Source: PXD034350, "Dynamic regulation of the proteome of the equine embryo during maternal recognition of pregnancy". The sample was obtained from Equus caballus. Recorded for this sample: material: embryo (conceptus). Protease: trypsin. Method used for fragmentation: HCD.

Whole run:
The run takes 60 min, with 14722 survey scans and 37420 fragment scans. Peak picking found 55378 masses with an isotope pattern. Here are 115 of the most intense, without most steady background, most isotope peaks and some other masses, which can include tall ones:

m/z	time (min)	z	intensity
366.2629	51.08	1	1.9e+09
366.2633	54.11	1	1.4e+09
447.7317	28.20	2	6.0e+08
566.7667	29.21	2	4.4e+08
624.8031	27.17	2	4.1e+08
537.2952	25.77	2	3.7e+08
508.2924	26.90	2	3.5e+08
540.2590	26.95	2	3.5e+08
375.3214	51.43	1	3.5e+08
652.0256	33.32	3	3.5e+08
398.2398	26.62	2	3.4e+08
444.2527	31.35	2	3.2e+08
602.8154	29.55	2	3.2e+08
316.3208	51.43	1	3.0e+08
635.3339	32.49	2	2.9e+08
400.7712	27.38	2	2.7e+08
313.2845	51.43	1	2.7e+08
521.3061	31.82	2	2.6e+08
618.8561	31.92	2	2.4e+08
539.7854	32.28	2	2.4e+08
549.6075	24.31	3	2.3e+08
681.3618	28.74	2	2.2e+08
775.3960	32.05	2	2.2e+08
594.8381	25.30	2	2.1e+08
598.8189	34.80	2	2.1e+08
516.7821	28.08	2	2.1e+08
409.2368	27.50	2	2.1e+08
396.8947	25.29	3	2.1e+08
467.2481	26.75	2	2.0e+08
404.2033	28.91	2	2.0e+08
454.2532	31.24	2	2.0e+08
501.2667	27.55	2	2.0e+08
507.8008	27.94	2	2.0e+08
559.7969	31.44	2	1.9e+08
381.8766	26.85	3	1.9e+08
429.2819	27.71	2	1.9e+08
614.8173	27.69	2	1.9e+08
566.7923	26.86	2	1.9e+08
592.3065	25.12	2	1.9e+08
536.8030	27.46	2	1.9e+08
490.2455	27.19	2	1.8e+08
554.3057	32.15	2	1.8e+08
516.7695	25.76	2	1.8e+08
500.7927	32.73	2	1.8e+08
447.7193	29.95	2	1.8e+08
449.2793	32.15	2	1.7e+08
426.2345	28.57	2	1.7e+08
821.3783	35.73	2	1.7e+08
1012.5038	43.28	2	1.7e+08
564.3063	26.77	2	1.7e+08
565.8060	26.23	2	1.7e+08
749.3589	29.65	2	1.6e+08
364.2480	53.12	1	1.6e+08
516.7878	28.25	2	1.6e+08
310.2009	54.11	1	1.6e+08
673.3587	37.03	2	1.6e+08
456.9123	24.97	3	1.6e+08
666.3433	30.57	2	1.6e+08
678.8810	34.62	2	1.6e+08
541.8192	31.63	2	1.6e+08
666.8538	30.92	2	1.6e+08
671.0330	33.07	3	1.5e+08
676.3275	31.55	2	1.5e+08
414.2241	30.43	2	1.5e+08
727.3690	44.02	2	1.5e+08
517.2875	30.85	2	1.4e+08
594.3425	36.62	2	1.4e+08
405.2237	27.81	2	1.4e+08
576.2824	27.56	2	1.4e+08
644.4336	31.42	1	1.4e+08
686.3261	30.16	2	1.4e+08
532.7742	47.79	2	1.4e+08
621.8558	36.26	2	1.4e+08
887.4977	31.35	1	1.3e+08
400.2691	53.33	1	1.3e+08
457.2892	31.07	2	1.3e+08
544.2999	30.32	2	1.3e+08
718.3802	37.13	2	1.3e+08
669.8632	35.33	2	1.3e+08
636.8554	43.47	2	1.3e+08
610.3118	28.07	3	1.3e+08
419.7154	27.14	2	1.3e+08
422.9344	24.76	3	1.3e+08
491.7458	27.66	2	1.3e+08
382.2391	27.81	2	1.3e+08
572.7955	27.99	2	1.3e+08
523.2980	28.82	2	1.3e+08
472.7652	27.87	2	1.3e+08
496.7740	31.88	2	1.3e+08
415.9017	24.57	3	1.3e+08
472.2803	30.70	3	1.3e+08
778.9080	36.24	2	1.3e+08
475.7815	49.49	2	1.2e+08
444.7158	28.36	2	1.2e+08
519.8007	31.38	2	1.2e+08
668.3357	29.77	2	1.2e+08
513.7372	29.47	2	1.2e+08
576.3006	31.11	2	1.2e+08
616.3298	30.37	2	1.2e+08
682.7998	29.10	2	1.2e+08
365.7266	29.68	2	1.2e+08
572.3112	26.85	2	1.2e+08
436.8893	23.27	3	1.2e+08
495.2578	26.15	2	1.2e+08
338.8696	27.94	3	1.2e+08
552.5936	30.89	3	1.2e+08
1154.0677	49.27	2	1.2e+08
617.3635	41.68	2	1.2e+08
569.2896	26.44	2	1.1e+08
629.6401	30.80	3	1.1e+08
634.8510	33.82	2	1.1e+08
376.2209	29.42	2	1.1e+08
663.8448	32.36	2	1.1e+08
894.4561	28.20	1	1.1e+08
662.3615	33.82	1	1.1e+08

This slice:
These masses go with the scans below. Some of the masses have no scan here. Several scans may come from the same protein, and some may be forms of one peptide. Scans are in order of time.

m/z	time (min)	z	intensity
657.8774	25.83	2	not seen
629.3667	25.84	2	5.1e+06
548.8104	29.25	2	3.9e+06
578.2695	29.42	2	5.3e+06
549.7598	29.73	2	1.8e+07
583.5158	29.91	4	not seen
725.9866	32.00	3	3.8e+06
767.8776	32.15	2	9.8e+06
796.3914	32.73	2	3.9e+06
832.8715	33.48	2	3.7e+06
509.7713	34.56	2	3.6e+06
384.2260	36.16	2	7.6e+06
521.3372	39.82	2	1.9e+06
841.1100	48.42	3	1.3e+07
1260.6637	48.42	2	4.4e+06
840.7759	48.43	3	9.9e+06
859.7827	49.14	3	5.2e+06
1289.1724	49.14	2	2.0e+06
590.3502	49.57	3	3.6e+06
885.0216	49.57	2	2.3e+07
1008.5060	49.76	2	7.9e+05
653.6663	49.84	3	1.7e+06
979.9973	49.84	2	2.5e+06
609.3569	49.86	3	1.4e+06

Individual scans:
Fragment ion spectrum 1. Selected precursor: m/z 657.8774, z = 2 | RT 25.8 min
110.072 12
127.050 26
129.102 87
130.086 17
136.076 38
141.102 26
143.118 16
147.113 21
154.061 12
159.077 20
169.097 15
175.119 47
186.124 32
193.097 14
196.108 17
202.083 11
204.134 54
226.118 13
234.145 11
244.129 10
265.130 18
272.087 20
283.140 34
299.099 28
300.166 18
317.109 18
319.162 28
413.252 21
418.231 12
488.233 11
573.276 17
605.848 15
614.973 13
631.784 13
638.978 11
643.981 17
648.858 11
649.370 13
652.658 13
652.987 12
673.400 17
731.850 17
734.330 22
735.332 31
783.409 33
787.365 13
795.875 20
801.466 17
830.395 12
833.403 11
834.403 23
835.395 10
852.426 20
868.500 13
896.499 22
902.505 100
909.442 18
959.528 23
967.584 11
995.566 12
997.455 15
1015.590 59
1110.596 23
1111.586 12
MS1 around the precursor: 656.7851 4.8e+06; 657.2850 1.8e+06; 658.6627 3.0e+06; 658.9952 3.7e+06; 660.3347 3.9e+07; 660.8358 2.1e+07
Putative IDs: {"(cam)-NKITQSNAILR": 0.45, "NK(cam)ITQSNAILR": 0.25, "none of these": 0.30}
Too few site-determining ions to place the modification firmly.
Source protein: Glutathione S-transferase (A0A9L0SR64), if the peptide is right
Fragments explained for the first candidate: 175.12 (y1+ +R), 673.40 (y6+), 801.47 (y7+ +Q), 902.51 (y8+ +T), 1015.59 (y9+ +I), 300.17 (b2+ +(cam)-NK), 413.25 (b3+ +I), 283.14 (b2-NH3+), 649.37 (precursor-NH3++)

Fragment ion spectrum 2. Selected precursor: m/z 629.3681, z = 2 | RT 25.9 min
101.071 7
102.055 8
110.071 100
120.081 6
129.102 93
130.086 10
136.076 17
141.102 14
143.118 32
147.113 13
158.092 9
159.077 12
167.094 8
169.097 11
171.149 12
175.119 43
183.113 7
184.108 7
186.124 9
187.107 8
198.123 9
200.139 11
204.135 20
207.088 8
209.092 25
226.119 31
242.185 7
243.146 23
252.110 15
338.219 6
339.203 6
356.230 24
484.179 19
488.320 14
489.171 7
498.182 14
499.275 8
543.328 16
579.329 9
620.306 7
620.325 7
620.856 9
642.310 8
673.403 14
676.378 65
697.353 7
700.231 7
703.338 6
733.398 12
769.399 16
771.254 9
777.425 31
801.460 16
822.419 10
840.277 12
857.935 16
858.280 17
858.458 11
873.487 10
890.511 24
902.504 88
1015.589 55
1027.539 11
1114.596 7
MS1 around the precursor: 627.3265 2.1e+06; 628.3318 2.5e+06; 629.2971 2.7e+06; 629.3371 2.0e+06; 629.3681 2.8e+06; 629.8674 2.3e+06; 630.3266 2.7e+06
Putative IDs: {"NKITQSNAILR": 0.90}
Source protein: Glutathione S-transferase (A0A9L0SR64)
Peaks accounted for: 175.12 (y1+ +R), 673.40 (y6+), 801.46 (y7+ +Q), 902.50 (y8+ +T), 1015.59 (y9+ +I), 243.15 (b2+ +NK), 356.23 (b3+ +I), 158.09 (y1-NH3+), 226.12 (b2-NH3+), 338.22 (b3-H2O+), 339.20 (b3-NH3+), 620.86 (precursor-NH3++), 101.07 (Q immonium)

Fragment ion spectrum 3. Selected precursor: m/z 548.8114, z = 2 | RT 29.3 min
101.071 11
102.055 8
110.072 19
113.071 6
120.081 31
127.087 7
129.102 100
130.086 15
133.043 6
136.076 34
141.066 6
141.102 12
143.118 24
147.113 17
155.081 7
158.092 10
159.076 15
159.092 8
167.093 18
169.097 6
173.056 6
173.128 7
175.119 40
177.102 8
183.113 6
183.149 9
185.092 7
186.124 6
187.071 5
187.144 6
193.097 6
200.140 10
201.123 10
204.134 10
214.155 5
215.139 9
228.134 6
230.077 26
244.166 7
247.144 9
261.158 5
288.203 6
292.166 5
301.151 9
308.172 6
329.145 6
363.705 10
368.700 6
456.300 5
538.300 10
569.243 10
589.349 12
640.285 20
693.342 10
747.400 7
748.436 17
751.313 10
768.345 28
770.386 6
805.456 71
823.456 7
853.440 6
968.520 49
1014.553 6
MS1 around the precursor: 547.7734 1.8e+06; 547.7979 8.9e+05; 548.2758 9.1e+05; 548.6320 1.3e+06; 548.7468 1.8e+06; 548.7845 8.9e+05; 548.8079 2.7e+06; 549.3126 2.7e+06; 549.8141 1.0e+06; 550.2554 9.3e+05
Putative IDs: {"KYGPIYSLR": 0.99}
Source protein: Steroid 17-alpha-hydroxylase/17,20 lyase (CYP17A1, Q95328)
Peaks accounted for: 175.12 (y1+ +R), 288.20 (y2+ +L), 538.30 (y4+ +YS), 748.44 (y6+ +PI), 805.46 (y7+ +G), 968.52 (y8+ +Y), 292.17 (b2+ +KY), 158.09 (y1-NH3+), 136.08 (Y immonium)

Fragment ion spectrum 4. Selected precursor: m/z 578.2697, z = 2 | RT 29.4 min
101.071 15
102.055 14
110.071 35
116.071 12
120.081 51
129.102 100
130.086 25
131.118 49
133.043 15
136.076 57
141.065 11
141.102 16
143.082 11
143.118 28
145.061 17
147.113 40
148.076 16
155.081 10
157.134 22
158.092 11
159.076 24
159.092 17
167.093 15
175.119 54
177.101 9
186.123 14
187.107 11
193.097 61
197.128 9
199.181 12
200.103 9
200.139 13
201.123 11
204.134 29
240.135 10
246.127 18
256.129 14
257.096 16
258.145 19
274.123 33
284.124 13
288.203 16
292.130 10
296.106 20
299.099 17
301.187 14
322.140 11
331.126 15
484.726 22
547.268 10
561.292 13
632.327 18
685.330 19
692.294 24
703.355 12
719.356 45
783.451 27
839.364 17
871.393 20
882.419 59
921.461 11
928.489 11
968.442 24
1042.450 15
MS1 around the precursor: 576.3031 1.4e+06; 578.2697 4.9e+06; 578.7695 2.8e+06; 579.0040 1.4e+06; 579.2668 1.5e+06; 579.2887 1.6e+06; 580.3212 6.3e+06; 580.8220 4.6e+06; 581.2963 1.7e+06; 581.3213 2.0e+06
Putative IDs: {"LC(cam)YSAD(cam)LEK": 0.70, "none of these": 0.30}
Source protein: Glutathione S-transferase (A0A9L0SR64), if the peptide is right
Peaks accounted for: 147.11 (y1+ +K), 561.29 (y4+ +D(cam)LE), 632.33 (y5+ +A), 719.36 (y6+ +S), 882.42 (y7+ +Y), 1042.45 (y8+ +C(cam)), 274.12 (b2+ +LC(cam)), 129.10 (y1-H2O+), 130.09 (y1-NH3+), 258.15 (y2-H2O+), 246.13 (a2+), 322.14 (internal YSA), 331.13 (internal SAD(cam)), 102.06 (E immonium), 133.04 (C(cam) immonium), 136.08 (Y immonium)

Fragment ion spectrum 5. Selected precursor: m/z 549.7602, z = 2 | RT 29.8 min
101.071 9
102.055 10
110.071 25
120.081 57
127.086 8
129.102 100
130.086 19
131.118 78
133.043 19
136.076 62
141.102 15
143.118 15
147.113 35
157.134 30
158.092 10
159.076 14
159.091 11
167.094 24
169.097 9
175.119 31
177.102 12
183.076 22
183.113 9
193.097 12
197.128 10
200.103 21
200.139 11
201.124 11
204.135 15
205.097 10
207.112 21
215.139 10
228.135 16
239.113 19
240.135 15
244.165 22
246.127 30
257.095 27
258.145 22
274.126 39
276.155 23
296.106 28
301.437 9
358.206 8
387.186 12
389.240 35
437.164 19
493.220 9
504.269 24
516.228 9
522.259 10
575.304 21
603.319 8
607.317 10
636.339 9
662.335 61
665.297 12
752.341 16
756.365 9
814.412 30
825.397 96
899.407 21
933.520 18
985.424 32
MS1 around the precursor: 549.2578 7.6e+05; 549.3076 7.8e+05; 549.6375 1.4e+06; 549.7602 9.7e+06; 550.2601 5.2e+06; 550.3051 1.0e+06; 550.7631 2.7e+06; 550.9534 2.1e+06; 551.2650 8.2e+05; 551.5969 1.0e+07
Putative IDs: {"LC(cam)YSADLEK": 0.99}
Source protein: Glutathione S-transferase (A0A9L0SR64)
Peaks accounted for: 147.11 (y1+ +K), 276.16 (y2+ +E), 389.24 (y3+ +L), 504.27 (y4+ +D), 575.30 (y5+ +A), 662.34 (y6+ +S), 825.40 (y7+ +Y), 985.42 (y8+ +C(cam)), 493.22 (y8++), 274.13 (b2+ +LC(cam)), 129.10 (y1-H2O+), 130.09 (y1-NH3+), 258.15 (y2-H2O+), 246.13 (a2+), 387.19 (internal SADL), 437.16 (internal YSAD), 102.06 (E immonium), 133.04 (C(cam) immonium), 136.08 (Y immonium)

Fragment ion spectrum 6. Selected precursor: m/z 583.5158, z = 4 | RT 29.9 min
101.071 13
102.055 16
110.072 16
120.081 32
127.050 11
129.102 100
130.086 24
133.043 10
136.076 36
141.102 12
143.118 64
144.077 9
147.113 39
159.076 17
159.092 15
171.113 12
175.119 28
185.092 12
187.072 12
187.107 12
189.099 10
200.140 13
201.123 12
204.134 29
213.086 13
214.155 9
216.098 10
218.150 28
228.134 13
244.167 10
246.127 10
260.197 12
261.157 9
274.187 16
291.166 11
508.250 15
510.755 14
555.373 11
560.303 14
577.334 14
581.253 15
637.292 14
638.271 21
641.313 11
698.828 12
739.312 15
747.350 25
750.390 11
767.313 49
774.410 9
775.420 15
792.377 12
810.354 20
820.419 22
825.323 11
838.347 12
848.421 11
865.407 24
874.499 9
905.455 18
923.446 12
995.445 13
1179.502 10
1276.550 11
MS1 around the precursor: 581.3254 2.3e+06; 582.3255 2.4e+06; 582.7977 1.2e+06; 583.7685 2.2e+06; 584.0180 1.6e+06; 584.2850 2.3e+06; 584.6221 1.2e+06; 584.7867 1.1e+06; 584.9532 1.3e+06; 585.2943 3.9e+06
Putative IDs: {"RYTC(cam)GEAPDYDRSQWLDAK": 0.90}
Source protein: Glutathione S-transferase (A0A9L0SR64)
Peaks accounted for: 147.11 (y1+ +K), 218.15 (y2+ +A), 641.31 (y10++), 698.83 (y11++ +D), 747.35 (y12++ +P), 581.25 (b4+), 638.27 (b5+ +G), 767.31 (b6+ +E), 838.35 (b7+ +A), 129.10 (y1-H2O+), 130.09 (y1-NH3+), 200.14 (y2-H2O+), 201.12 (y2-NH3+), 810.35 (a7+), 101.07 (Q immonium), 102.06 (E immonium), 133.04 (C(cam) immonium), 136.08 (Y immonium), 159.09 (W immonium)

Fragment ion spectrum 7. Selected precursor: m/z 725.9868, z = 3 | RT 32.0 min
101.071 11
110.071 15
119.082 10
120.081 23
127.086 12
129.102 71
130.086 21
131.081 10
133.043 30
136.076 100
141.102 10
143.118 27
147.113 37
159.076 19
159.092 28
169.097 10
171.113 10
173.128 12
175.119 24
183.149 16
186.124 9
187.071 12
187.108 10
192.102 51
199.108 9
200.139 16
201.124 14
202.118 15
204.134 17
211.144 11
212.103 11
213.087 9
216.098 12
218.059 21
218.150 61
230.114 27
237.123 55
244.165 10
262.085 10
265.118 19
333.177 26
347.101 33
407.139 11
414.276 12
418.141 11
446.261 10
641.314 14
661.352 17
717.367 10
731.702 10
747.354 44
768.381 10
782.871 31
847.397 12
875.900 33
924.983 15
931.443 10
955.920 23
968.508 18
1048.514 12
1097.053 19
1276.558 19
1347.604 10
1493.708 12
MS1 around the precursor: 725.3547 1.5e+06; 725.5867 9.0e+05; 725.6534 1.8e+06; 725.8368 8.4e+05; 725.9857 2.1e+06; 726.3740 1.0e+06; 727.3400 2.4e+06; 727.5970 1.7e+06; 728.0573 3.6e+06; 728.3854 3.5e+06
Putative IDs: {"YTC(cam)GEAPDYDRSQWLDAK at M+1": 0.99}
Source protein: Glutathione S-transferase (A0A9L0SR64)
Peaks accounted for: 147.11 (y1+ +K), 218.15 (y2+ +A), 333.18 (y3+ +D), 446.26 (y4+ +L), 641.31 (y10++), 1493.71 (y12+ +PD), 747.35 (y12++), 782.87 (y13++ +A), 847.40 (y14++ +E), 875.90 (y15++ +G), 955.92 (y16++ +C(cam)), 265.12 (b2+ +YT), 129.10 (y1-H2O+), 130.09 (y1-NH3+), 200.14 (y2-H2O+), 201.12 (y2-NH3+), 407.14 (b3-H2O+), 237.12 (a2+), 141.10 (internal AP-CO), 159.08 (internal GE-CO), 169.10 (internal AP), 187.07 (internal GE), 213.09 (internal PD), 216.10 (internal SQ), 218.06 (internal C(cam)G), 262.09 (internal TC(cam)), 347.10 (internal C(cam)GE), 418.14 (internal C(cam)GEA), 101.07 (Q immonium), 133.04 (C(cam) immonium), 136.08 (Y immonium), 159.09 (W immonium)

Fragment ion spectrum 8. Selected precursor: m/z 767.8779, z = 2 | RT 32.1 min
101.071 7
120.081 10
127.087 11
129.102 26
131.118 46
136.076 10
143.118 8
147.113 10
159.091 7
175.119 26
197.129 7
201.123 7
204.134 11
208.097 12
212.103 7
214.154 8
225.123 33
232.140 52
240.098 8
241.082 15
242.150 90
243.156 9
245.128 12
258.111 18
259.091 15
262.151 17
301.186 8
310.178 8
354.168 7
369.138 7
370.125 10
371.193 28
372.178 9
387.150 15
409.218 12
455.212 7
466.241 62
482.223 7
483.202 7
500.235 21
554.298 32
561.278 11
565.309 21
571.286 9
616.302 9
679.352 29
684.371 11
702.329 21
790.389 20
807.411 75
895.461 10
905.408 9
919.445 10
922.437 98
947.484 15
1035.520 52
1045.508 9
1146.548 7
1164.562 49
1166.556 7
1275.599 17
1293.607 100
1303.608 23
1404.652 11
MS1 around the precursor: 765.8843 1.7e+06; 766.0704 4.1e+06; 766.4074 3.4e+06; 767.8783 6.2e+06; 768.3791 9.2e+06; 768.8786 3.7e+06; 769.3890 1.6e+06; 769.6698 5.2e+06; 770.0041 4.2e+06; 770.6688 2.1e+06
Putative IDs: {"IQEEIDQNVGFSR": 0.99}
Source protein: Steroid 17-alpha-hydroxylase/17,20 lyase (CYP17A1, Q95328)
Peaks accounted for: 175.12 (y1+ +R), 262.15 (y2+ +S), 409.22 (y3+ +F), 466.24 (y4+ +G), 565.31 (y5+ +V), 679.35 (y6+ +N), 807.41 (y7+ +Q), 922.44 (y8+ +D), 1035.52 (y9+ +I), 1164.56 (y10+ +E), 1293.61 (y11+ +E), 242.15 (b2+ +IQ), 371.19 (b3+ +E), 500.24 (b4+ +E), 245.13 (y2-NH3+), 790.39 (y7-NH3+), 905.41 (y8-NH3+), 1146.55 (y10-H2O+), 1275.60 (y11-H2O+), 702.33 (y12-H2O++), 225.12 (b2-NH3+), 354.17 (b3-NH3+), 482.22 (b4-H2O+), 214.15 (a2+), 240.10 (internal QE-H2O), 241.08 (internal EE-H2O), 258.11 (internal QE), 259.09 (internal EE), 369.14 (internal QEE-H2O), 372.18 (internal EEI), 387.15 (internal QEE), 101.07 (Q immonium), 120.08 (F immonium), 243.16 (b2+ isotope)

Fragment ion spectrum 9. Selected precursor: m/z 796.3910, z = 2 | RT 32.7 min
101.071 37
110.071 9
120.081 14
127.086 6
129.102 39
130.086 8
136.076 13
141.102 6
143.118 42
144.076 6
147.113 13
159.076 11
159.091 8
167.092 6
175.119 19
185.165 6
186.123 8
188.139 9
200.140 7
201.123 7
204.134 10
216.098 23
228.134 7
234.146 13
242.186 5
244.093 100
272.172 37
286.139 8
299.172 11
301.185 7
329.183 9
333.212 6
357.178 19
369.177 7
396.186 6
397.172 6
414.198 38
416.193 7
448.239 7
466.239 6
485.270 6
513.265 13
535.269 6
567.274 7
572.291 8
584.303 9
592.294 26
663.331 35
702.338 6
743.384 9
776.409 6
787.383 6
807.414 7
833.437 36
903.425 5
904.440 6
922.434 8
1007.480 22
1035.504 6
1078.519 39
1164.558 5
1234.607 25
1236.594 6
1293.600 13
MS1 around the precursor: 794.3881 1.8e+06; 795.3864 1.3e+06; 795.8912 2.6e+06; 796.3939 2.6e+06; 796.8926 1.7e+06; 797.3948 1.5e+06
Compared with scan 8, this peptide measures about 57.03 Da heavier. Shared peaks include that scan's y1+, y4+, y7+, y8+, y9+, y10+ and y11+. Moved by the same mass: that scan's b2+ to 299.17.
Putative IDs: {"(cam)-IQEEIDQNVGFSR": 0.75, "none of these": 0.25}
Source protein: Steroid 17-alpha-hydroxylase/17,20 lyase (CYP17A1, Q95328), if the peptide is right
Peaks accounted for: 175.12 (y1+ +R), 466.24 (y4+ +GFS), 807.41 (y7+ +QNV), 922.43 (y8+ +D), 1035.50 (y9+ +I), 1164.56 (y10+ +E), 1293.60 (y11+ +E), 299.17 (b2+ +(cam)-IQ), 448.24 (y4-H2O+), 904.44 (y8-H2O+), 702.34 (y12-H2O++), 143.12 (a1+), 787.38 (precursor-H2O++), 101.07 (Q immonium), 120.08 (F immonium)

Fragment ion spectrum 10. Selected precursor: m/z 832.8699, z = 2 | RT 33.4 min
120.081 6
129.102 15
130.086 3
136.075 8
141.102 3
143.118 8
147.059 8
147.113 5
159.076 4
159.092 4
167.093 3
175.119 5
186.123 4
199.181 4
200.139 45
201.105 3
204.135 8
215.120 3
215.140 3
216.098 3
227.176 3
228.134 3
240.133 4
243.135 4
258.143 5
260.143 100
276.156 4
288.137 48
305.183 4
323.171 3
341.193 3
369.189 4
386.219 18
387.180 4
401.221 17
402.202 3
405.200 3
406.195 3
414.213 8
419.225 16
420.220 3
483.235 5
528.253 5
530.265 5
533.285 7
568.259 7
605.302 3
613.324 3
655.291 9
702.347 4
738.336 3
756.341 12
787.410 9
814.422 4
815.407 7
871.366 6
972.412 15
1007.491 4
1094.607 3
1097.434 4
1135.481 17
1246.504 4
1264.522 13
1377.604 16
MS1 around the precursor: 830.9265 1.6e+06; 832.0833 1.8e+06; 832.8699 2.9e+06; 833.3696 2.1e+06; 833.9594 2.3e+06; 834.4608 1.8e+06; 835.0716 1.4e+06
Putative IDs: {"(carb)-MLLEYTDTSYEEK": 0.85, "none of these": 0.15}
Source protein: Glutathione S-transferase (A0A9L0SR64)
Peaks accounted for: 147.11 (y1+ +K), 276.16 (y2+ +E), 405.20 (y3+ +E), 568.26 (y4+ +Y), 655.29 (y5+ +S), 756.34 (y6+ +T), 871.37 (y7+ +D), 972.41 (y8+ +T), 1135.48 (y9+ +Y), 1264.52 (y10+ +E), 1377.60 (y11+ +L), 288.14 (b2+ +(carb)-ML), 401.22 (b3+ +L), 530.27 (b4+ +E), 129.10 (y1-H2O+), 130.09 (y1-NH3+), 258.14 (y2-H2O+), 738.34 (y6-H2O+), 1246.50 (y10-H2O+), 147.06 (a1+), 260.14 (a2+), 199.18 (internal LL-CO), 215.14 (internal LE-CO), 227.18 (internal LL), 243.14 (internal LE), 406.20 (internal LEY), 136.08 (Y immonium)

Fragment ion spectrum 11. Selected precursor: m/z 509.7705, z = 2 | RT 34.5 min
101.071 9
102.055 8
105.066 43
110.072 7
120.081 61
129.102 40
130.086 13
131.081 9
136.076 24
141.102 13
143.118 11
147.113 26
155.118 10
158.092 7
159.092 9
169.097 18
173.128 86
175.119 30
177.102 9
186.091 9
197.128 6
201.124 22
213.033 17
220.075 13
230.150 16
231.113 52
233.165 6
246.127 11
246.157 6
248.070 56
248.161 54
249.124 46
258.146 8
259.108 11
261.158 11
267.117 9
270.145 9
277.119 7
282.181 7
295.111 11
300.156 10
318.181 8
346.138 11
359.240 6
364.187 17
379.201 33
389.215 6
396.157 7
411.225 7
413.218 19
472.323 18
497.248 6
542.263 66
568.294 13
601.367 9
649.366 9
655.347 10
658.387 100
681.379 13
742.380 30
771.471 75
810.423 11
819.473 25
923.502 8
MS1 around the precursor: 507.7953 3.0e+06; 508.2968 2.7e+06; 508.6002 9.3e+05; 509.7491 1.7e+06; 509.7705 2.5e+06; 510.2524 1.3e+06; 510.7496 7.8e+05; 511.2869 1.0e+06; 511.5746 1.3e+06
Putative IDs: {"SC(cam)IGELLAR": 0.99}
Source protein: Steroid 17-alpha-hydroxylase/17,20 lyase (CYP17A1, Q95328)
Peaks accounted for: 175.12 (y1+ +R), 246.16 (y2+ +A), 359.24 (y3+ +L), 472.32 (y4+ +L), 601.37 (y5+ +E), 658.39 (y6+ +G), 771.47 (y7+ +I), 248.07 (b2+ +SC(cam)), 158.09 (y1-NH3+), 220.08 (a2+), 300.16 (internal IGE), 102.06 (E immonium)
Further peaks fit a co-eluting peptide: TVGLFLQGGK, charge 2, m/z 510.30; its peaks: 147.11 (y1+), 201.12 (b2+), 258.15 (b3+), 261.16 (y3+), 389.22 (y4+), 649.37 (y6+), 819.47 (y8+)

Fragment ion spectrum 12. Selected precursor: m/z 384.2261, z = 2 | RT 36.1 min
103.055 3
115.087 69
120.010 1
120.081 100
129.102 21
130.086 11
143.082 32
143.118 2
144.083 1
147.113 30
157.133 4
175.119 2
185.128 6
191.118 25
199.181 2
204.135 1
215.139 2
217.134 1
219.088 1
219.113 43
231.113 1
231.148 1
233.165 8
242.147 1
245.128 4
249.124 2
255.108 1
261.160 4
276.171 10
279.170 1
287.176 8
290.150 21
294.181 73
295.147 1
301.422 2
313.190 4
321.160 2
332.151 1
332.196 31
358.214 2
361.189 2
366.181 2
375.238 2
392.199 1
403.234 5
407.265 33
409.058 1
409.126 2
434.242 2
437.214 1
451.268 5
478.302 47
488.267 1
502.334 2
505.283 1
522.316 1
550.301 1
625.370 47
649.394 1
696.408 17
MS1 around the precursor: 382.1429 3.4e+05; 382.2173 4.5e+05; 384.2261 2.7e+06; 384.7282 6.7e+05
Putative IDs: {"AAFALFK": 0.99}
Source protein: Steroid 17-alpha-hydroxylase/17,20 lyase (CYP17A1, Q95328)
Peaks accounted for: 147.11 (y1+ +K), 294.18 (y2+ +F), 407.27 (y3+ +L), 478.30 (y4+ +A), 625.37 (y5+ +F), 313.19 (y5++), 696.41 (y6+ +A), 143.08 (b2+ +AA), 290.15 (b3+ +F), 361.19 (b4+ +A), 129.10 (y1-H2O+), 130.09 (y1-NH3+), 276.17 (y2-H2O+), 115.09 (a2+), 157.13 (internal AL-CO), 185.13 (internal AL), 191.12 (internal AF-CO), 219.11 (internal AF), 233.17 (internal LF-CO), 261.16 (internal LF), 332.20 (internal FAL), 403.23 (internal AFAL), 120.08 (F immonium), 144.08 (b2+ isotope)

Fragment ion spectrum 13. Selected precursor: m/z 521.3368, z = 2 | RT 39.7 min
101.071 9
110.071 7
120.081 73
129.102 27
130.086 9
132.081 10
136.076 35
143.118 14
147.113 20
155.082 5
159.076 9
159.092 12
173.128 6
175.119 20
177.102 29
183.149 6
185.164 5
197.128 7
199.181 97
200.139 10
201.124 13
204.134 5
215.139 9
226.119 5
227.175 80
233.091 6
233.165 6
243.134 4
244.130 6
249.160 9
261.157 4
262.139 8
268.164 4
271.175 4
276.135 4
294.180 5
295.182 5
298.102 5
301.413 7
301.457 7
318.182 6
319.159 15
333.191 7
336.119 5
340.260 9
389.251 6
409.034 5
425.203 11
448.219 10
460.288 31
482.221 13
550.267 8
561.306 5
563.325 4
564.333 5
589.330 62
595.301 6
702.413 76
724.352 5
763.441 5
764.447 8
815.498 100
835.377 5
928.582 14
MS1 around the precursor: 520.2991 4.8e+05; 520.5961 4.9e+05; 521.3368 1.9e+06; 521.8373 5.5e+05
Putative IDs: {"LLLLEATIR": 0.99}
Source protein: Steroid 17-alpha-hydroxylase/17,20 lyase (CYP17A1, Q95328)
Peaks accounted for: 175.12 (y1+ +R), 389.25 (y3+ +TI), 460.29 (y4+ +A), 589.33 (y5+ +E), 702.41 (y6+ +L), 815.50 (y7+ +L), 928.58 (y8+ +L), 227.18 (b2+ +LL), 340.26 (b3+ +L), 271.18 (y2-NH3+), 199.18 (a2+), 197.13 (internal TI-H2O), 215.14 (internal TI), 243.13 (internal LE)

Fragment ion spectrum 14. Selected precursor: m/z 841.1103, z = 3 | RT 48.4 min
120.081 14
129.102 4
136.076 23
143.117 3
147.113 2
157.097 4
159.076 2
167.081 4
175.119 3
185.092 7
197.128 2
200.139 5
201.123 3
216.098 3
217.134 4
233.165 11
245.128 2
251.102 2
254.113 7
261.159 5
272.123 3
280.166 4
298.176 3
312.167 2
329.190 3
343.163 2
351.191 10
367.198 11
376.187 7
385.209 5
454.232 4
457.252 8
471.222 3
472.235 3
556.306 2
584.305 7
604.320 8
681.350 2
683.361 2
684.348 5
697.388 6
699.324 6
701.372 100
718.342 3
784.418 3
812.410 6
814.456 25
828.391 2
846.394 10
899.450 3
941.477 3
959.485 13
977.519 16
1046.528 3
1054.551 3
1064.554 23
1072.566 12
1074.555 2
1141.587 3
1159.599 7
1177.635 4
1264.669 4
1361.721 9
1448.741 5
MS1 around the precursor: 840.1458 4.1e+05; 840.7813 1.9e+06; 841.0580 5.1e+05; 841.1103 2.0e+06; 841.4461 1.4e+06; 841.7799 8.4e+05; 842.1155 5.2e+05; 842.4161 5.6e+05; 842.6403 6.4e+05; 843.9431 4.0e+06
Putative IDs: {"FLDPTGSQLISPSLSYLPFGAGPR at M+1": 0.99}
Source protein: Steroid 17-alpha-hydroxylase/17,20 lyase (CYP17A1, Q95328)
Peaks accounted for: 175.12 (y1+ +R), 329.19 (y3+ +GP), 457.25 (y5+ +GA), 604.32 (y6+ +F), 701.37 (y7+ +P), 351.19 (y7++), 814.46 (y8+ +L), 977.52 (y9+ +Y), 1064.55 (y10+ +S), 1177.64 (y11+ +L), 1264.67 (y12+ +S), 1361.72 (y13+ +P), 1448.74 (y14+ +S), 261.16 (b2+ +FL), 376.19 (b3+ +D), 718.34 (b7+), 846.39 (b8+ +Q), 959.49 (b9+ +L), 1072.57 (b10+ +I), 1159.60 (b11+ +S), 312.17 (y3-NH3+), 684.35 (y7-NH3+), 828.39 (b8-H2O+), 941.48 (b9-H2O+), 1054.55 (b10-H2O+), 1141.59 (b11-H2O+), 233.17 (a2+), 157.10 (internal SP-CO), 159.08 (internal TG), 167.08 (internal SP-H2O), 185.09 (internal SP), 201.12 (internal IS), 216.10 (internal SQ), 217.13 (internal PF-CO), 245.13 (internal PF), 251.10 (internal SY), 254.11 (internal SPS-H2O), 272.12 (internal SPS), 280.17 (internal ISP-H2O), 298.18 (internal ISP), 343.16 (internal PTGS), 385.21 (internal ISPS), 471.22 (internal PTGSQ), 584.31 (internal PTGSQL), 120.08 (F immonium), 136.08 (Y immonium)

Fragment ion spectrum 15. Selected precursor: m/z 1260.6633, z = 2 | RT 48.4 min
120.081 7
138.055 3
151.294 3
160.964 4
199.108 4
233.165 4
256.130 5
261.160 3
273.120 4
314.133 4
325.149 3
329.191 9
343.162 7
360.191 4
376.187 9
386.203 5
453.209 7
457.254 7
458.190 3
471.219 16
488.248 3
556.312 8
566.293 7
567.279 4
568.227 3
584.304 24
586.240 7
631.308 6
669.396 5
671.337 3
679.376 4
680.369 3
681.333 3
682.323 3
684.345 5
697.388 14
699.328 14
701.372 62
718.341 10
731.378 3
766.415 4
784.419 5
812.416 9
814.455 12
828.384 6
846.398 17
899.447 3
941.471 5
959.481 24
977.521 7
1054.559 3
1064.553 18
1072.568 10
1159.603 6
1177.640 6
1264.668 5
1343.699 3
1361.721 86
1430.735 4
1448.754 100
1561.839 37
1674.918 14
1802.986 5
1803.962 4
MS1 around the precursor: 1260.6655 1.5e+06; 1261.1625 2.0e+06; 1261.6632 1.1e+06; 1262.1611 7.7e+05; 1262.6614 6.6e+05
Putative IDs: {"FLDPTGSQLISPSLSYLPFGAGPR": 0.99}
Source protein: Steroid 17-alpha-hydroxylase/17,20 lyase (CYP17A1, Q95328)
Peaks accounted for: 329.19 (y3+ +GPR), 457.25 (y5+ +GA), 701.37 (y7+ +PF), 814.46 (y8+ +L), 977.52 (y9+ +Y), 1064.55 (y10+ +S), 1177.64 (y11+ +L), 1264.67 (y12+ +S), 1361.72 (y13+ +P), 1448.75 (y14+ +S), 1561.84 (y15+ +I), 1674.92 (y16+ +L), 1802.99 (y17+ +Q), 261.16 (b2+ +FL), 376.19 (b3+ +D), 631.31 (b6+ +PTG), 718.34 (b7+ +S), 846.40 (b8+ +Q), 959.48 (b9+ +L), 1072.57 (b10+ +I), 1159.60 (b11+ +S), 684.35 (y7-NH3+), 1430.74 (y14-H2O+), 828.38 (b8-H2O+), 941.47 (b9-H2O+), 1054.56 (b10-H2O+), 233.17 (a2+), 199.11 (internal PT), 256.13 (internal PTG), 273.12 (internal GSQ), 314.13 (internal DPT), 343.16 (internal PTGS), 386.20 (internal GSQL), 471.22 (internal PTGSQ), 584.30 (internal PTGSQL), 120.08 (F immonium)

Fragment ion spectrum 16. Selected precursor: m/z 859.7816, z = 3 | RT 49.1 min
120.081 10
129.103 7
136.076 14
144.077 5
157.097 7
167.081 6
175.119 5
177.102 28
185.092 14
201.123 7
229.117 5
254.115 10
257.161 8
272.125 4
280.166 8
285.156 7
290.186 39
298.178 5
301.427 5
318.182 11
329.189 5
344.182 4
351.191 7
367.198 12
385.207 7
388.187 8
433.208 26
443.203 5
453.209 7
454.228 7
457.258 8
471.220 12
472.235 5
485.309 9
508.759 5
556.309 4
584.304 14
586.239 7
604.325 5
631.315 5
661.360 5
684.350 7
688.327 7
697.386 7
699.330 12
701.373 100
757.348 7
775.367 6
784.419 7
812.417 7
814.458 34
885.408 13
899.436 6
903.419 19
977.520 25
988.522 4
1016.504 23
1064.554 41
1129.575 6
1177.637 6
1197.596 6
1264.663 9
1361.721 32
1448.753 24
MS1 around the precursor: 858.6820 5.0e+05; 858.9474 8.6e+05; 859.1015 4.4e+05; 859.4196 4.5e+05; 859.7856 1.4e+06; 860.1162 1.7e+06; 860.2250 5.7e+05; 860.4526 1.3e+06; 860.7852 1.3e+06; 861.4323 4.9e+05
Against scan 15, the neutral mass is about 57.01 Da heavier. The peaks in common include that scan's y7+, y8+, y9+, y10+, y11+, y12+, y13+ and y14+. Shifted by that mass: scan 15's b3+ to 433.21, b6+ to 688.33, b7+ to 775.37, b8+ to 903.42, b9+ to 1016.50.
Putative IDs: {"(cam)-FLDPTGSQLISPSLSYLPFGAGPR": 0.60, "FLD(cam)PTGSQLISPSLSYLPFGAGPR": 0.05, "none of these": 0.35}
Too few site-determining ions to place the modification firmly.
Source protein: Steroid 17-alpha-hydroxylase/17,20 lyase (CYP17A1, Q95328), if the peptide is right
Fragments explained for the first candidate: 175.12 (y1+ +R), 329.19 (y3+ +GP), 457.26 (y5+ +GA), 604.33 (y6+ +F), 701.37 (y7+ +P), 351.19 (y7++), 814.46 (y8+ +L), 977.52 (y9+ +Y), 1064.55 (y10+ +S), 1177.64 (y11+ +L), 1264.66 (y12+ +S), 1361.72 (y13+ +P), 1448.75 (y14+ +S), 318.18 (b2+ +(cam)-FL), 433.21 (b3+ +D), 631.32 (b5+ +PT), 688.33 (b6+ +G), 775.37 (b7+ +S), 903.42 (b8+ +Q), 1016.50 (b9+ +L), 1129.58 (b10+ +I), 684.35 (y7-NH3+), 757.35 (b7-H2O+), 885.41 (b8-H2O+), 177.10 (a1+), 290.19 (a2+), 157.10 (internal SP-CO), 167.08 (internal SP-H2O), 185.09 (internal SP), 201.12 (internal IS), 229.12 (internal LD), 254.12 (internal SPS-H2O), 272.13 (internal SPS), 280.17 (internal ISP-H2O), 298.18 (internal ISP), 385.21 (internal ISPS), 471.22 (internal PTGSQ), 584.30 (internal PTGSQL), 661.36 (internal PSLSYL), 120.08 (F immonium), 136.08 (Y immonium)

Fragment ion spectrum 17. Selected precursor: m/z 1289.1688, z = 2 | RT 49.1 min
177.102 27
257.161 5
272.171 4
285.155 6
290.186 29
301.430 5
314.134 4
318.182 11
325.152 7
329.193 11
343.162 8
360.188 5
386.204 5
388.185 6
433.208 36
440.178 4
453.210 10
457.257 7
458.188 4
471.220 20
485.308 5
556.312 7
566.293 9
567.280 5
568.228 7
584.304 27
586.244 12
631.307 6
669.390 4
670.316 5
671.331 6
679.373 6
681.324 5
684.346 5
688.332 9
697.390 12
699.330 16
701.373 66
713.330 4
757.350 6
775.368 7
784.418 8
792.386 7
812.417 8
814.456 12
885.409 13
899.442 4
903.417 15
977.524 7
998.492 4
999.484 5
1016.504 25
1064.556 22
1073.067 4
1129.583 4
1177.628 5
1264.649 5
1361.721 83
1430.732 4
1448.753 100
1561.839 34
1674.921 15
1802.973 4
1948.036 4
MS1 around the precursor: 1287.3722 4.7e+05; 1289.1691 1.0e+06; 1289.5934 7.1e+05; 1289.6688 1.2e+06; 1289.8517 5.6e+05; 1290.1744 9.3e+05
Compared with scan 15, the neutral mass is about 57.01 Da heavier. Recurring here: scan 15's y10+, y11+, y12+, y13+, y14+, y15+, y16+ and y17+. Shifted by that mass: that scan's b3+ to 433.21, b6+ to 688.33, b7+ to 775.37, b8+ to 903.42, b9+ to 1016.50.
Putative IDs: {"(cam)-FLDPTGSQLISPSLSYLPFGAGPR": 0.70, "none of these": 0.30}
Source protein: Steroid 17-alpha-hydroxylase/17,20 lyase (CYP17A1, Q95328), if the peptide is right
Peaks accounted for: 272.17 (y2+ +PR), 329.19 (y3+ +G), 457.26 (y5+ +GA), 701.37 (y7+ +PF), 814.46 (y8+ +L), 977.52 (y9+ +Y), 1064.56 (y10+ +S), 1177.63 (y11+ +L), 1264.65 (y12+ +S), 1361.72 (y13+ +P), 1448.75 (y14+ +S), 1561.84 (y15+ +I), 1674.92 (y16+ +L), 1802.97 (y17+ +Q), 1073.07 (y21++), 318.18 (b2+ +(cam)-FL), 433.21 (b3+ +D), 631.31 (b5+ +PT), 688.33 (b6+ +G), 775.37 (b7+ +S), 903.42 (b8+ +Q), 1016.50 (b9+ +L), 1129.58 (b10+ +I), 684.35 (y7-NH3+), 1430.73 (y14-H2O+), 670.32 (b6-H2O+), 757.35 (b7-H2O+), 885.41 (b8-H2O+), 998.49 (b9-H2O+), 999.48 (b9-NH3+), 177.10 (a1+), 290.19 (a2+), 314.13 (internal DPT), 343.16 (internal PTGS), 386.20 (internal GSQL), 471.22 (internal PTGSQ), 584.30 (internal PTGSQL)

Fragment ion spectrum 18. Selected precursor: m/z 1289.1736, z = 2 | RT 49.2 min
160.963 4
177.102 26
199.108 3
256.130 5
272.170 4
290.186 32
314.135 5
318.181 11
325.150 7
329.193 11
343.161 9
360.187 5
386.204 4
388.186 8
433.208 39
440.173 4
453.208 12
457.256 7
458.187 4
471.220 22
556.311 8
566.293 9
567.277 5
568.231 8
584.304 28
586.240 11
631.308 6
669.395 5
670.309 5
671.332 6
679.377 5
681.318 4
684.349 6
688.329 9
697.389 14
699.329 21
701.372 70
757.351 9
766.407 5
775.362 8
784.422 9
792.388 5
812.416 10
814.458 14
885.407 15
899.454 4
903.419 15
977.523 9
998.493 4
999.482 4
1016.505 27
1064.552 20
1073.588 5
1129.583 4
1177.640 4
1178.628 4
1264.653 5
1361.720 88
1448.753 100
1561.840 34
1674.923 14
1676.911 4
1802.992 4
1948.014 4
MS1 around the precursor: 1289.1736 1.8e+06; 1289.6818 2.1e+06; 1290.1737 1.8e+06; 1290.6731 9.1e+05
Relative to scan 15, this peptide measures about 57.02 Da heavier. Recurring here: scan 15's y9+, y10+, y11+, y13+, y14+, y15+, y16+ and y17+. Moved by the same mass: scan 15's b2+ to 318.18, b3+ to 433.21, b6+ to 688.33, b7+ to 775.36, b8+ to 903.42.
Putative IDs: {"(cam)-FLDPTGSQLISPSLSYLPFGAGPR": 0.70, "none of these": 0.30}
Source protein: Steroid 17-alpha-hydroxylase/17,20 lyase (CYP17A1, Q95328), if the peptide is right
Peaks accounted for: 272.17 (y2+ +PR), 329.19 (y3+ +G), 457.26 (y5+ +GA), 701.37 (y7+ +PF), 814.46 (y8+ +L), 977.52 (y9+ +Y), 1064.55 (y10+ +S), 1177.64 (y11+ +L), 1361.72 (y13+ +PS), 1448.75 (y14+ +S), 1561.84 (y15+ +I), 1674.92 (y16+ +L), 1802.99 (y17+ +Q), 318.18 (b2+ +(cam)-FL), 433.21 (b3+ +D), 631.31 (b5+ +PT), 688.33 (b6+ +G), 775.36 (b7+ +S), 903.42 (b8+ +Q), 1016.51 (b9+ +L), 1129.58 (b10+ +I), 684.35 (y7-NH3+), 757.35 (b7-H2O+), 885.41 (b8-H2O+), 998.49 (b9-H2O+), 999.48 (b9-NH3+), 177.10 (a1+), 290.19 (a2+), 199.11 (internal PT), 256.13 (internal PTG), 314.14 (internal DPT), 343.16 (internal PTGS), 386.20 (internal GSQL), 471.22 (internal PTGSQ), 584.30 (internal PTGSQL)

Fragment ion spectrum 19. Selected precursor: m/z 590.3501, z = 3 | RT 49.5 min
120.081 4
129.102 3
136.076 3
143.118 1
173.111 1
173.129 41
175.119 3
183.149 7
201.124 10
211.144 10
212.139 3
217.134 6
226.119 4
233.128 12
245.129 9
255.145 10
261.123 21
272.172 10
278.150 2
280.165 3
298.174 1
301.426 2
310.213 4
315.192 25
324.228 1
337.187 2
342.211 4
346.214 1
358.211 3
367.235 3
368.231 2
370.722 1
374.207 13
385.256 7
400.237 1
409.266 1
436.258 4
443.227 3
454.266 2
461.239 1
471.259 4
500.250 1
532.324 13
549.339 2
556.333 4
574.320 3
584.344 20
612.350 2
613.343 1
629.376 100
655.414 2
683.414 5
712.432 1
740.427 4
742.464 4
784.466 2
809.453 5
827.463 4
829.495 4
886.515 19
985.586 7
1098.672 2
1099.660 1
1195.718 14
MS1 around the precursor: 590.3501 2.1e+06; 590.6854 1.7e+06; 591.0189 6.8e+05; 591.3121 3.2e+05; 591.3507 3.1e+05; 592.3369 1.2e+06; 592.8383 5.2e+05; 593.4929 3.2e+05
Putative IDs: {"SLPYLPLVGSLPFLPR": 0.99}
Source protein: Steroid 17-alpha-hydroxylase/17,20 lyase (CYP17A1, Q95328)
Peaks accounted for: 175.12 (y1+ +R), 272.17 (y2+ +P), 385.26 (y3+ +L), 532.32 (y4+ +F), 629.38 (y5+ +P), 315.19 (y5++), 742.46 (y6+ +L), 829.50 (y7+ +S), 886.52 (y8+ +G), 985.59 (y9+ +V), 1098.67 (y10+ +L), 1195.72 (y11+ +P), 201.12 (b2+ +SL), 298.17 (b3+ +P), 461.24 (b4+ +Y), 574.32 (b5+ +L), 784.47 (b7+ +PL), 255.15 (y2-NH3+), 368.23 (y3-NH3+), 612.35 (y5-NH3+), 280.17 (b3-H2O+), 443.23 (b4-H2O+), 173.13 (a2+), 584.34 (precursor-H2O+++), 183.15 (internal LP-CO), 211.14 (internal LP), 217.13 (internal PF-CO), 233.13 (internal PY-CO), 245.13 (internal PF), 261.12 (internal PY), 310.21 (internal PLV), 324.23 (internal LPL), 358.21 (internal LPF), 367.24 (internal PLVG), 374.21 (internal LPY), 454.27 (internal PLVGS), 471.26 (internal PYLP), 683.41 (internal PYLPLV), 120.08 (F immonium), 136.08 (Y immonium)

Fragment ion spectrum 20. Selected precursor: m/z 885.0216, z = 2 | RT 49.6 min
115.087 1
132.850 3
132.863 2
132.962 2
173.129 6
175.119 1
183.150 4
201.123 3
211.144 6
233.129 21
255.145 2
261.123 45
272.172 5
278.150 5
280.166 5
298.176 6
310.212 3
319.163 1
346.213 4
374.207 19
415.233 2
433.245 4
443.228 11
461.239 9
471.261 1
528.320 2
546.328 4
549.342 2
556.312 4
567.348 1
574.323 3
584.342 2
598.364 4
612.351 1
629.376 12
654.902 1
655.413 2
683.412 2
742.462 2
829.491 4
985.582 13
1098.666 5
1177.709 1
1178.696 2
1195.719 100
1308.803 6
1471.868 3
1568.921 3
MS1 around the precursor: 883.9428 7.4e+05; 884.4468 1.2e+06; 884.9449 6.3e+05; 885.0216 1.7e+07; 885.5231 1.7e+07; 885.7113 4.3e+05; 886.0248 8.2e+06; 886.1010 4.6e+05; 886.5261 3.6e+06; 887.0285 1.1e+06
The same neutral mass as scan 19, in a different charge state and at about the same time. Recurring here: that scan's y1+, y2+, y5+, y6+, y7+, y9+, y10+ and y11+.
Putative IDs: {"SLPYLPLVGSLPFLPR": 0.99}
Source protein: Steroid 17-alpha-hydroxylase/17,20 lyase (CYP17A1, Q95328)
Peaks accounted for: 175.12 (y1+ +R), 272.17 (y2+ +P), 629.38 (y5+ +PFL), 742.46 (y6+ +L), 829.49 (y7+ +S), 985.58 (y9+ +VG), 1098.67 (y10+ +L), 1195.72 (y11+ +P), 598.36 (y11++), 1308.80 (y12+ +L), 654.90 (y12++), 1471.87 (y13+ +Y), 1568.92 (y14+ +P), 201.12 (b2+ +SL), 298.18 (b3+ +P), 461.24 (b4+ +Y), 574.32 (b5+ +L), 255.15 (y2-NH3+), 612.35 (y5-NH3+), 1177.71 (y11-H2O+), 1178.70 (y11-NH3+), 280.17 (b3-H2O+), 443.23 (b4-H2O+), 556.31 (b5-H2O+), 173.13 (a2+), 433.25 (a4+), 546.33 (a5+), 183.15 (internal LP-CO), 211.14 (internal LP), 233.13 (internal PY-CO), 261.12 (internal PY), 310.21 (internal PLV), 374.21 (internal LPY), 471.26 (internal PYLP), 567.35 (internal PLVGSL), 584.34 (internal PYLPL), 683.41 (internal PYLPLV)

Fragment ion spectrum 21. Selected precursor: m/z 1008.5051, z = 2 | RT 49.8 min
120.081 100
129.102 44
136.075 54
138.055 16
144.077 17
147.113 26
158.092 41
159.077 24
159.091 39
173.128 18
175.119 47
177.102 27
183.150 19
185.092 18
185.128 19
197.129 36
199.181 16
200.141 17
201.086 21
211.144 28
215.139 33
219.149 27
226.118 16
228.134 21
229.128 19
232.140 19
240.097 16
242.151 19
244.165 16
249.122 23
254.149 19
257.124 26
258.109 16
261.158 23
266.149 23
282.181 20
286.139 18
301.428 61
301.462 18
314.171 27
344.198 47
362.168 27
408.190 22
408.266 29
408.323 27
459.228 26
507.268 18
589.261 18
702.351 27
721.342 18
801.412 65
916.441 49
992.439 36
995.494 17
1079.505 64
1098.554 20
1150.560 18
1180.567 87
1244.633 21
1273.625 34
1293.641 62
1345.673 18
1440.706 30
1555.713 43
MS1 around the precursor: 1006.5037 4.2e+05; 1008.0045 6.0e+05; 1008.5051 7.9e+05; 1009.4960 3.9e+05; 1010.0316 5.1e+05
Putative IDs: {"LTFVDFLTYDVLD(cam)QNR": 0.70, "none of these": 0.30}
Source protein: Glutathione S-transferase (A0A9L0SR64), if the peptide is right
Peaks accounted for: 175.12 (y1+ +R), 589.26 (y4+ +D(cam)QN), 702.35 (y5+ +L), 801.41 (y6+ +V), 916.44 (y7+ +D), 1079.51 (y8+ +Y), 1180.57 (y9+ +T), 1293.64 (y10+ +L), 1440.71 (y11+ +F), 1555.71 (y12+ +D), 215.14 (b2+ +LT), 158.09 (y1-NH3+), 197.13 (b2-H2O+), 344.20 (b3-H2O+), 249.12 (internal TF), 261.16 (internal FL), 286.14 (internal LD(cam)), 362.17 (internal FVD), 120.08 (F immonium), 136.08 (Y immonium)

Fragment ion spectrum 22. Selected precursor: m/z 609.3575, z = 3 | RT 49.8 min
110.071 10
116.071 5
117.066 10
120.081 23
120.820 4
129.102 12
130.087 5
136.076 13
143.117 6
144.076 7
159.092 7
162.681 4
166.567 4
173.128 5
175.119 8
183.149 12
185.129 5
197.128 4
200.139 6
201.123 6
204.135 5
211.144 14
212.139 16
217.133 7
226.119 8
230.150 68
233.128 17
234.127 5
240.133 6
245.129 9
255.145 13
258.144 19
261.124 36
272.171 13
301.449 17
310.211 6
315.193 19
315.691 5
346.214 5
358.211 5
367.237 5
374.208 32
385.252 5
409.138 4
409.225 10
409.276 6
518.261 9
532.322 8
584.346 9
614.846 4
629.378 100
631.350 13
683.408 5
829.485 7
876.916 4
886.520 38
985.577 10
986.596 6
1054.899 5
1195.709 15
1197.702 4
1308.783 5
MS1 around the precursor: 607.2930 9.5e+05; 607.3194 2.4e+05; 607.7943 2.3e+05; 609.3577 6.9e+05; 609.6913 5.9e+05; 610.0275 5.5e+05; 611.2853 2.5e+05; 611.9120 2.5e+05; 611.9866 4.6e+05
Relative to scan 20, the neutral mass is about 57.02 Da heavier. The peaks in common include that scan's y1+, y2+, y5+, y7+, y9+, y11+ and y12+. Shifted by that mass: that scan's b2+ to 258.14, b4+ to 518.26, b5+ to 631.35.
Putative IDs: {"(cam)-SLPYLPLVGSLPFLPR": 0.70, "none of these": 0.30}
Source protein: Steroid 17-alpha-hydroxylase/17,20 lyase (CYP17A1, Q95328), if the peptide is right
Peaks accounted for: 175.12 (y1+ +R), 272.17 (y2+ +P), 385.25 (y3+ +L), 532.32 (y4+ +F), 629.38 (y5+ +P), 315.19 (y5++), 829.49 (y7+ +SL), 886.52 (y8+ +G), 985.58 (y9+ +V), 1195.71 (y11+ +PL), 1308.78 (y12+ +L), 258.14 (b2+ +(cam)-SL), 518.26 (b4+ +PY), 631.35 (b5+ +L), 1197.70 (b11+), 255.15 (y2-NH3+), 240.13 (b2-H2O+), 117.07 (a1+), 230.15 (a2+), 173.13 (internal SL-CO), 183.15 (internal LP-CO), 201.12 (internal SL), 211.14 (internal LP), 217.13 (internal PF-CO), 233.13 (internal PY-CO), 245.13 (internal PF), 261.12 (internal PY), 310.21 (internal PLV), 358.21 (internal LPF), 374.21 (internal LPY), 584.35 (internal PYLPL), 683.41 (internal PYLPLV), 120.08 (F immonium), 136.08 (Y immonium)

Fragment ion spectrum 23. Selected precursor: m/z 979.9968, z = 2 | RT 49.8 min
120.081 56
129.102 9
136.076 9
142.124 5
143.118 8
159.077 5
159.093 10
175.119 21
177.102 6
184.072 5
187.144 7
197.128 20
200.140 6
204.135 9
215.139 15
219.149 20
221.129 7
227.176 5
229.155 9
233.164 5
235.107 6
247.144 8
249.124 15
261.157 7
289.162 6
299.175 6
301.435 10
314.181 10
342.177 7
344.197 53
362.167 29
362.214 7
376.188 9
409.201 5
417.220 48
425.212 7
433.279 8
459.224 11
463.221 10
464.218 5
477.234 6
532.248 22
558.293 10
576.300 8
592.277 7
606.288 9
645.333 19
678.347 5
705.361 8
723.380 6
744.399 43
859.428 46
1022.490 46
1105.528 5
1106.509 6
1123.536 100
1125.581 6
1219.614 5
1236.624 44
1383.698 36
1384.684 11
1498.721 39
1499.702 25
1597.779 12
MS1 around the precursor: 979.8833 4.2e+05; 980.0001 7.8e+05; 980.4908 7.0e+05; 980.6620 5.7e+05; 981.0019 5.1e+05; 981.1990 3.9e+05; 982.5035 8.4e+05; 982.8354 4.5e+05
Putative IDs: {"LTFVDFLTYDVLDQNR": 0.99}
Source protein: Glutathione S-transferase (A0A9L0SR64)
Peaks accounted for: 175.12 (y1+ +R), 289.16 (y2+ +N), 417.22 (y3+ +Q), 532.25 (y4+ +D), 645.33 (y5+ +L), 744.40 (y6+ +V), 859.43 (y7+ +D), 1022.49 (y8+ +Y), 1123.54 (y9+ +T), 1236.62 (y10+ +L), 1383.70 (y11+ +F), 1498.72 (y12+ +D), 1597.78 (y13+ +V), 215.14 (b2+ +LT), 576.30 (b5+ +FVD), 1105.53 (y9-H2O+), 1106.51 (y9-NH3+), 197.13 (b2-H2O+), 344.20 (b3-H2O+), 558.29 (b5-H2O+), 705.36 (b6-H2O+), 187.14 (a2+), 219.15 (internal FV-CO), 221.13 (internal TF-CO), 247.14 (internal FV), 249.12 (internal TF), 376.19 (internal DFL), 463.22 (internal TFVD), 477.23 (internal DFLT), 120.08 (F immonium), 136.08 (Y immonium)

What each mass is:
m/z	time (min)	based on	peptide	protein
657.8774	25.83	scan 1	(cam)-NKITQSNAILR (only a guess)	Glutathione S-transferase (A0A9L0SR64), if the peptide is right
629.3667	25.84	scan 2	NKITQSNAILR	Glutathione S-transferase (A0A9L0SR64)
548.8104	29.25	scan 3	KYGPIYSLR	CYP17A1
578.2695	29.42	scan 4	LC(cam)YSAD(cam)LEK (uncertain)	Glutathione S-transferase (A0A9L0SR64), if the peptide is right
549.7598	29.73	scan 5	LC(cam)YSADLEK	Glutathione S-transferase (A0A9L0SR64)
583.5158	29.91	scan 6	RYTC(cam)GEAPDYDRSQWLDAK	Glutathione S-transferase (A0A9L0SR64)
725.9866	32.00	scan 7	YTC(cam)GEAPDYDRSQWLDAK at M+1	Glutathione S-transferase (A0A9L0SR64)
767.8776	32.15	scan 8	IQEEIDQNVGFSR	CYP17A1
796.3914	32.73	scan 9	(cam)-IQEEIDQNVGFSR (uncertain)	CYP17A1, if the peptide is right
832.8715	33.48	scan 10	(carb)-MLLEYTDTSYEEK	Glutathione S-transferase (A0A9L0SR64)
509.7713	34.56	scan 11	SC(cam)IGELLAR	CYP17A1
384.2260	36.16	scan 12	AAFALFK	CYP17A1
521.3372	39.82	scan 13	LLLLEATIR	CYP17A1
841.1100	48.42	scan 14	FLDPTGSQLISPSLSYLPFGAGPR at M+1	CYP17A1
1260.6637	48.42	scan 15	FLDPTGSQLISPSLSYLPFGAGPR	CYP17A1
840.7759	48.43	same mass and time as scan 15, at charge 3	FLDPTGSQLISPSLSYLPFGAGPR	CYP17A1
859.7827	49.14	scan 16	(cam)-FLDPTGSQLISPSLSYLPFGAGPR (uncertain)	CYP17A1, if the peptide is right
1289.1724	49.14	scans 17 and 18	(cam)-FLDPTGSQLISPSLSYLPFGAGPR (uncertain)	CYP17A1, if the peptide is right
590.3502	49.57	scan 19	SLPYLPLVGSLPFLPR	CYP17A1
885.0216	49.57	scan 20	SLPYLPLVGSLPFLPR	CYP17A1
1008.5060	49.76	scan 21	LTFVDFLTYDVLD(cam)QNR (uncertain)	Glutathione S-transferase (A0A9L0SR64), if the peptide is right
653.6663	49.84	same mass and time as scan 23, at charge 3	LTFVDFLTYDVLDQNR	Glutathione S-transferase (A0A9L0SR64)
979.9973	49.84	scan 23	LTFVDFLTYDVLDQNR	Glutathione S-transferase (A0A9L0SR64)
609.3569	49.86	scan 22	(cam)-SLPYLPLVGSLPFLPR (uncertain)	CYP17A1, if the peptide is right

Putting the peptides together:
- Scans 2, 5, 6, 7, 10 and 23: 6 peptides of Glutathione S-transferase (A0A9L0SR64). These scans cover residues 182-213, 231-241, 277-285 and 316-331 of its 384 residues. Scans 1, 4 and 21 may belong here too.
- Scans 3, 8, 11, 12, 13, 14, 15, 19 and 20: 7 peptides of Steroid 17-alpha-hydroxylase/17,20 lyase (CYP17A1, Q95328). These scans cover residues 30-45, 59-67, 130-136, 328-340, 350-358 and 417-449 of its 508 residues. Scans 9, 16, 17, 18 and 22 may belong here too.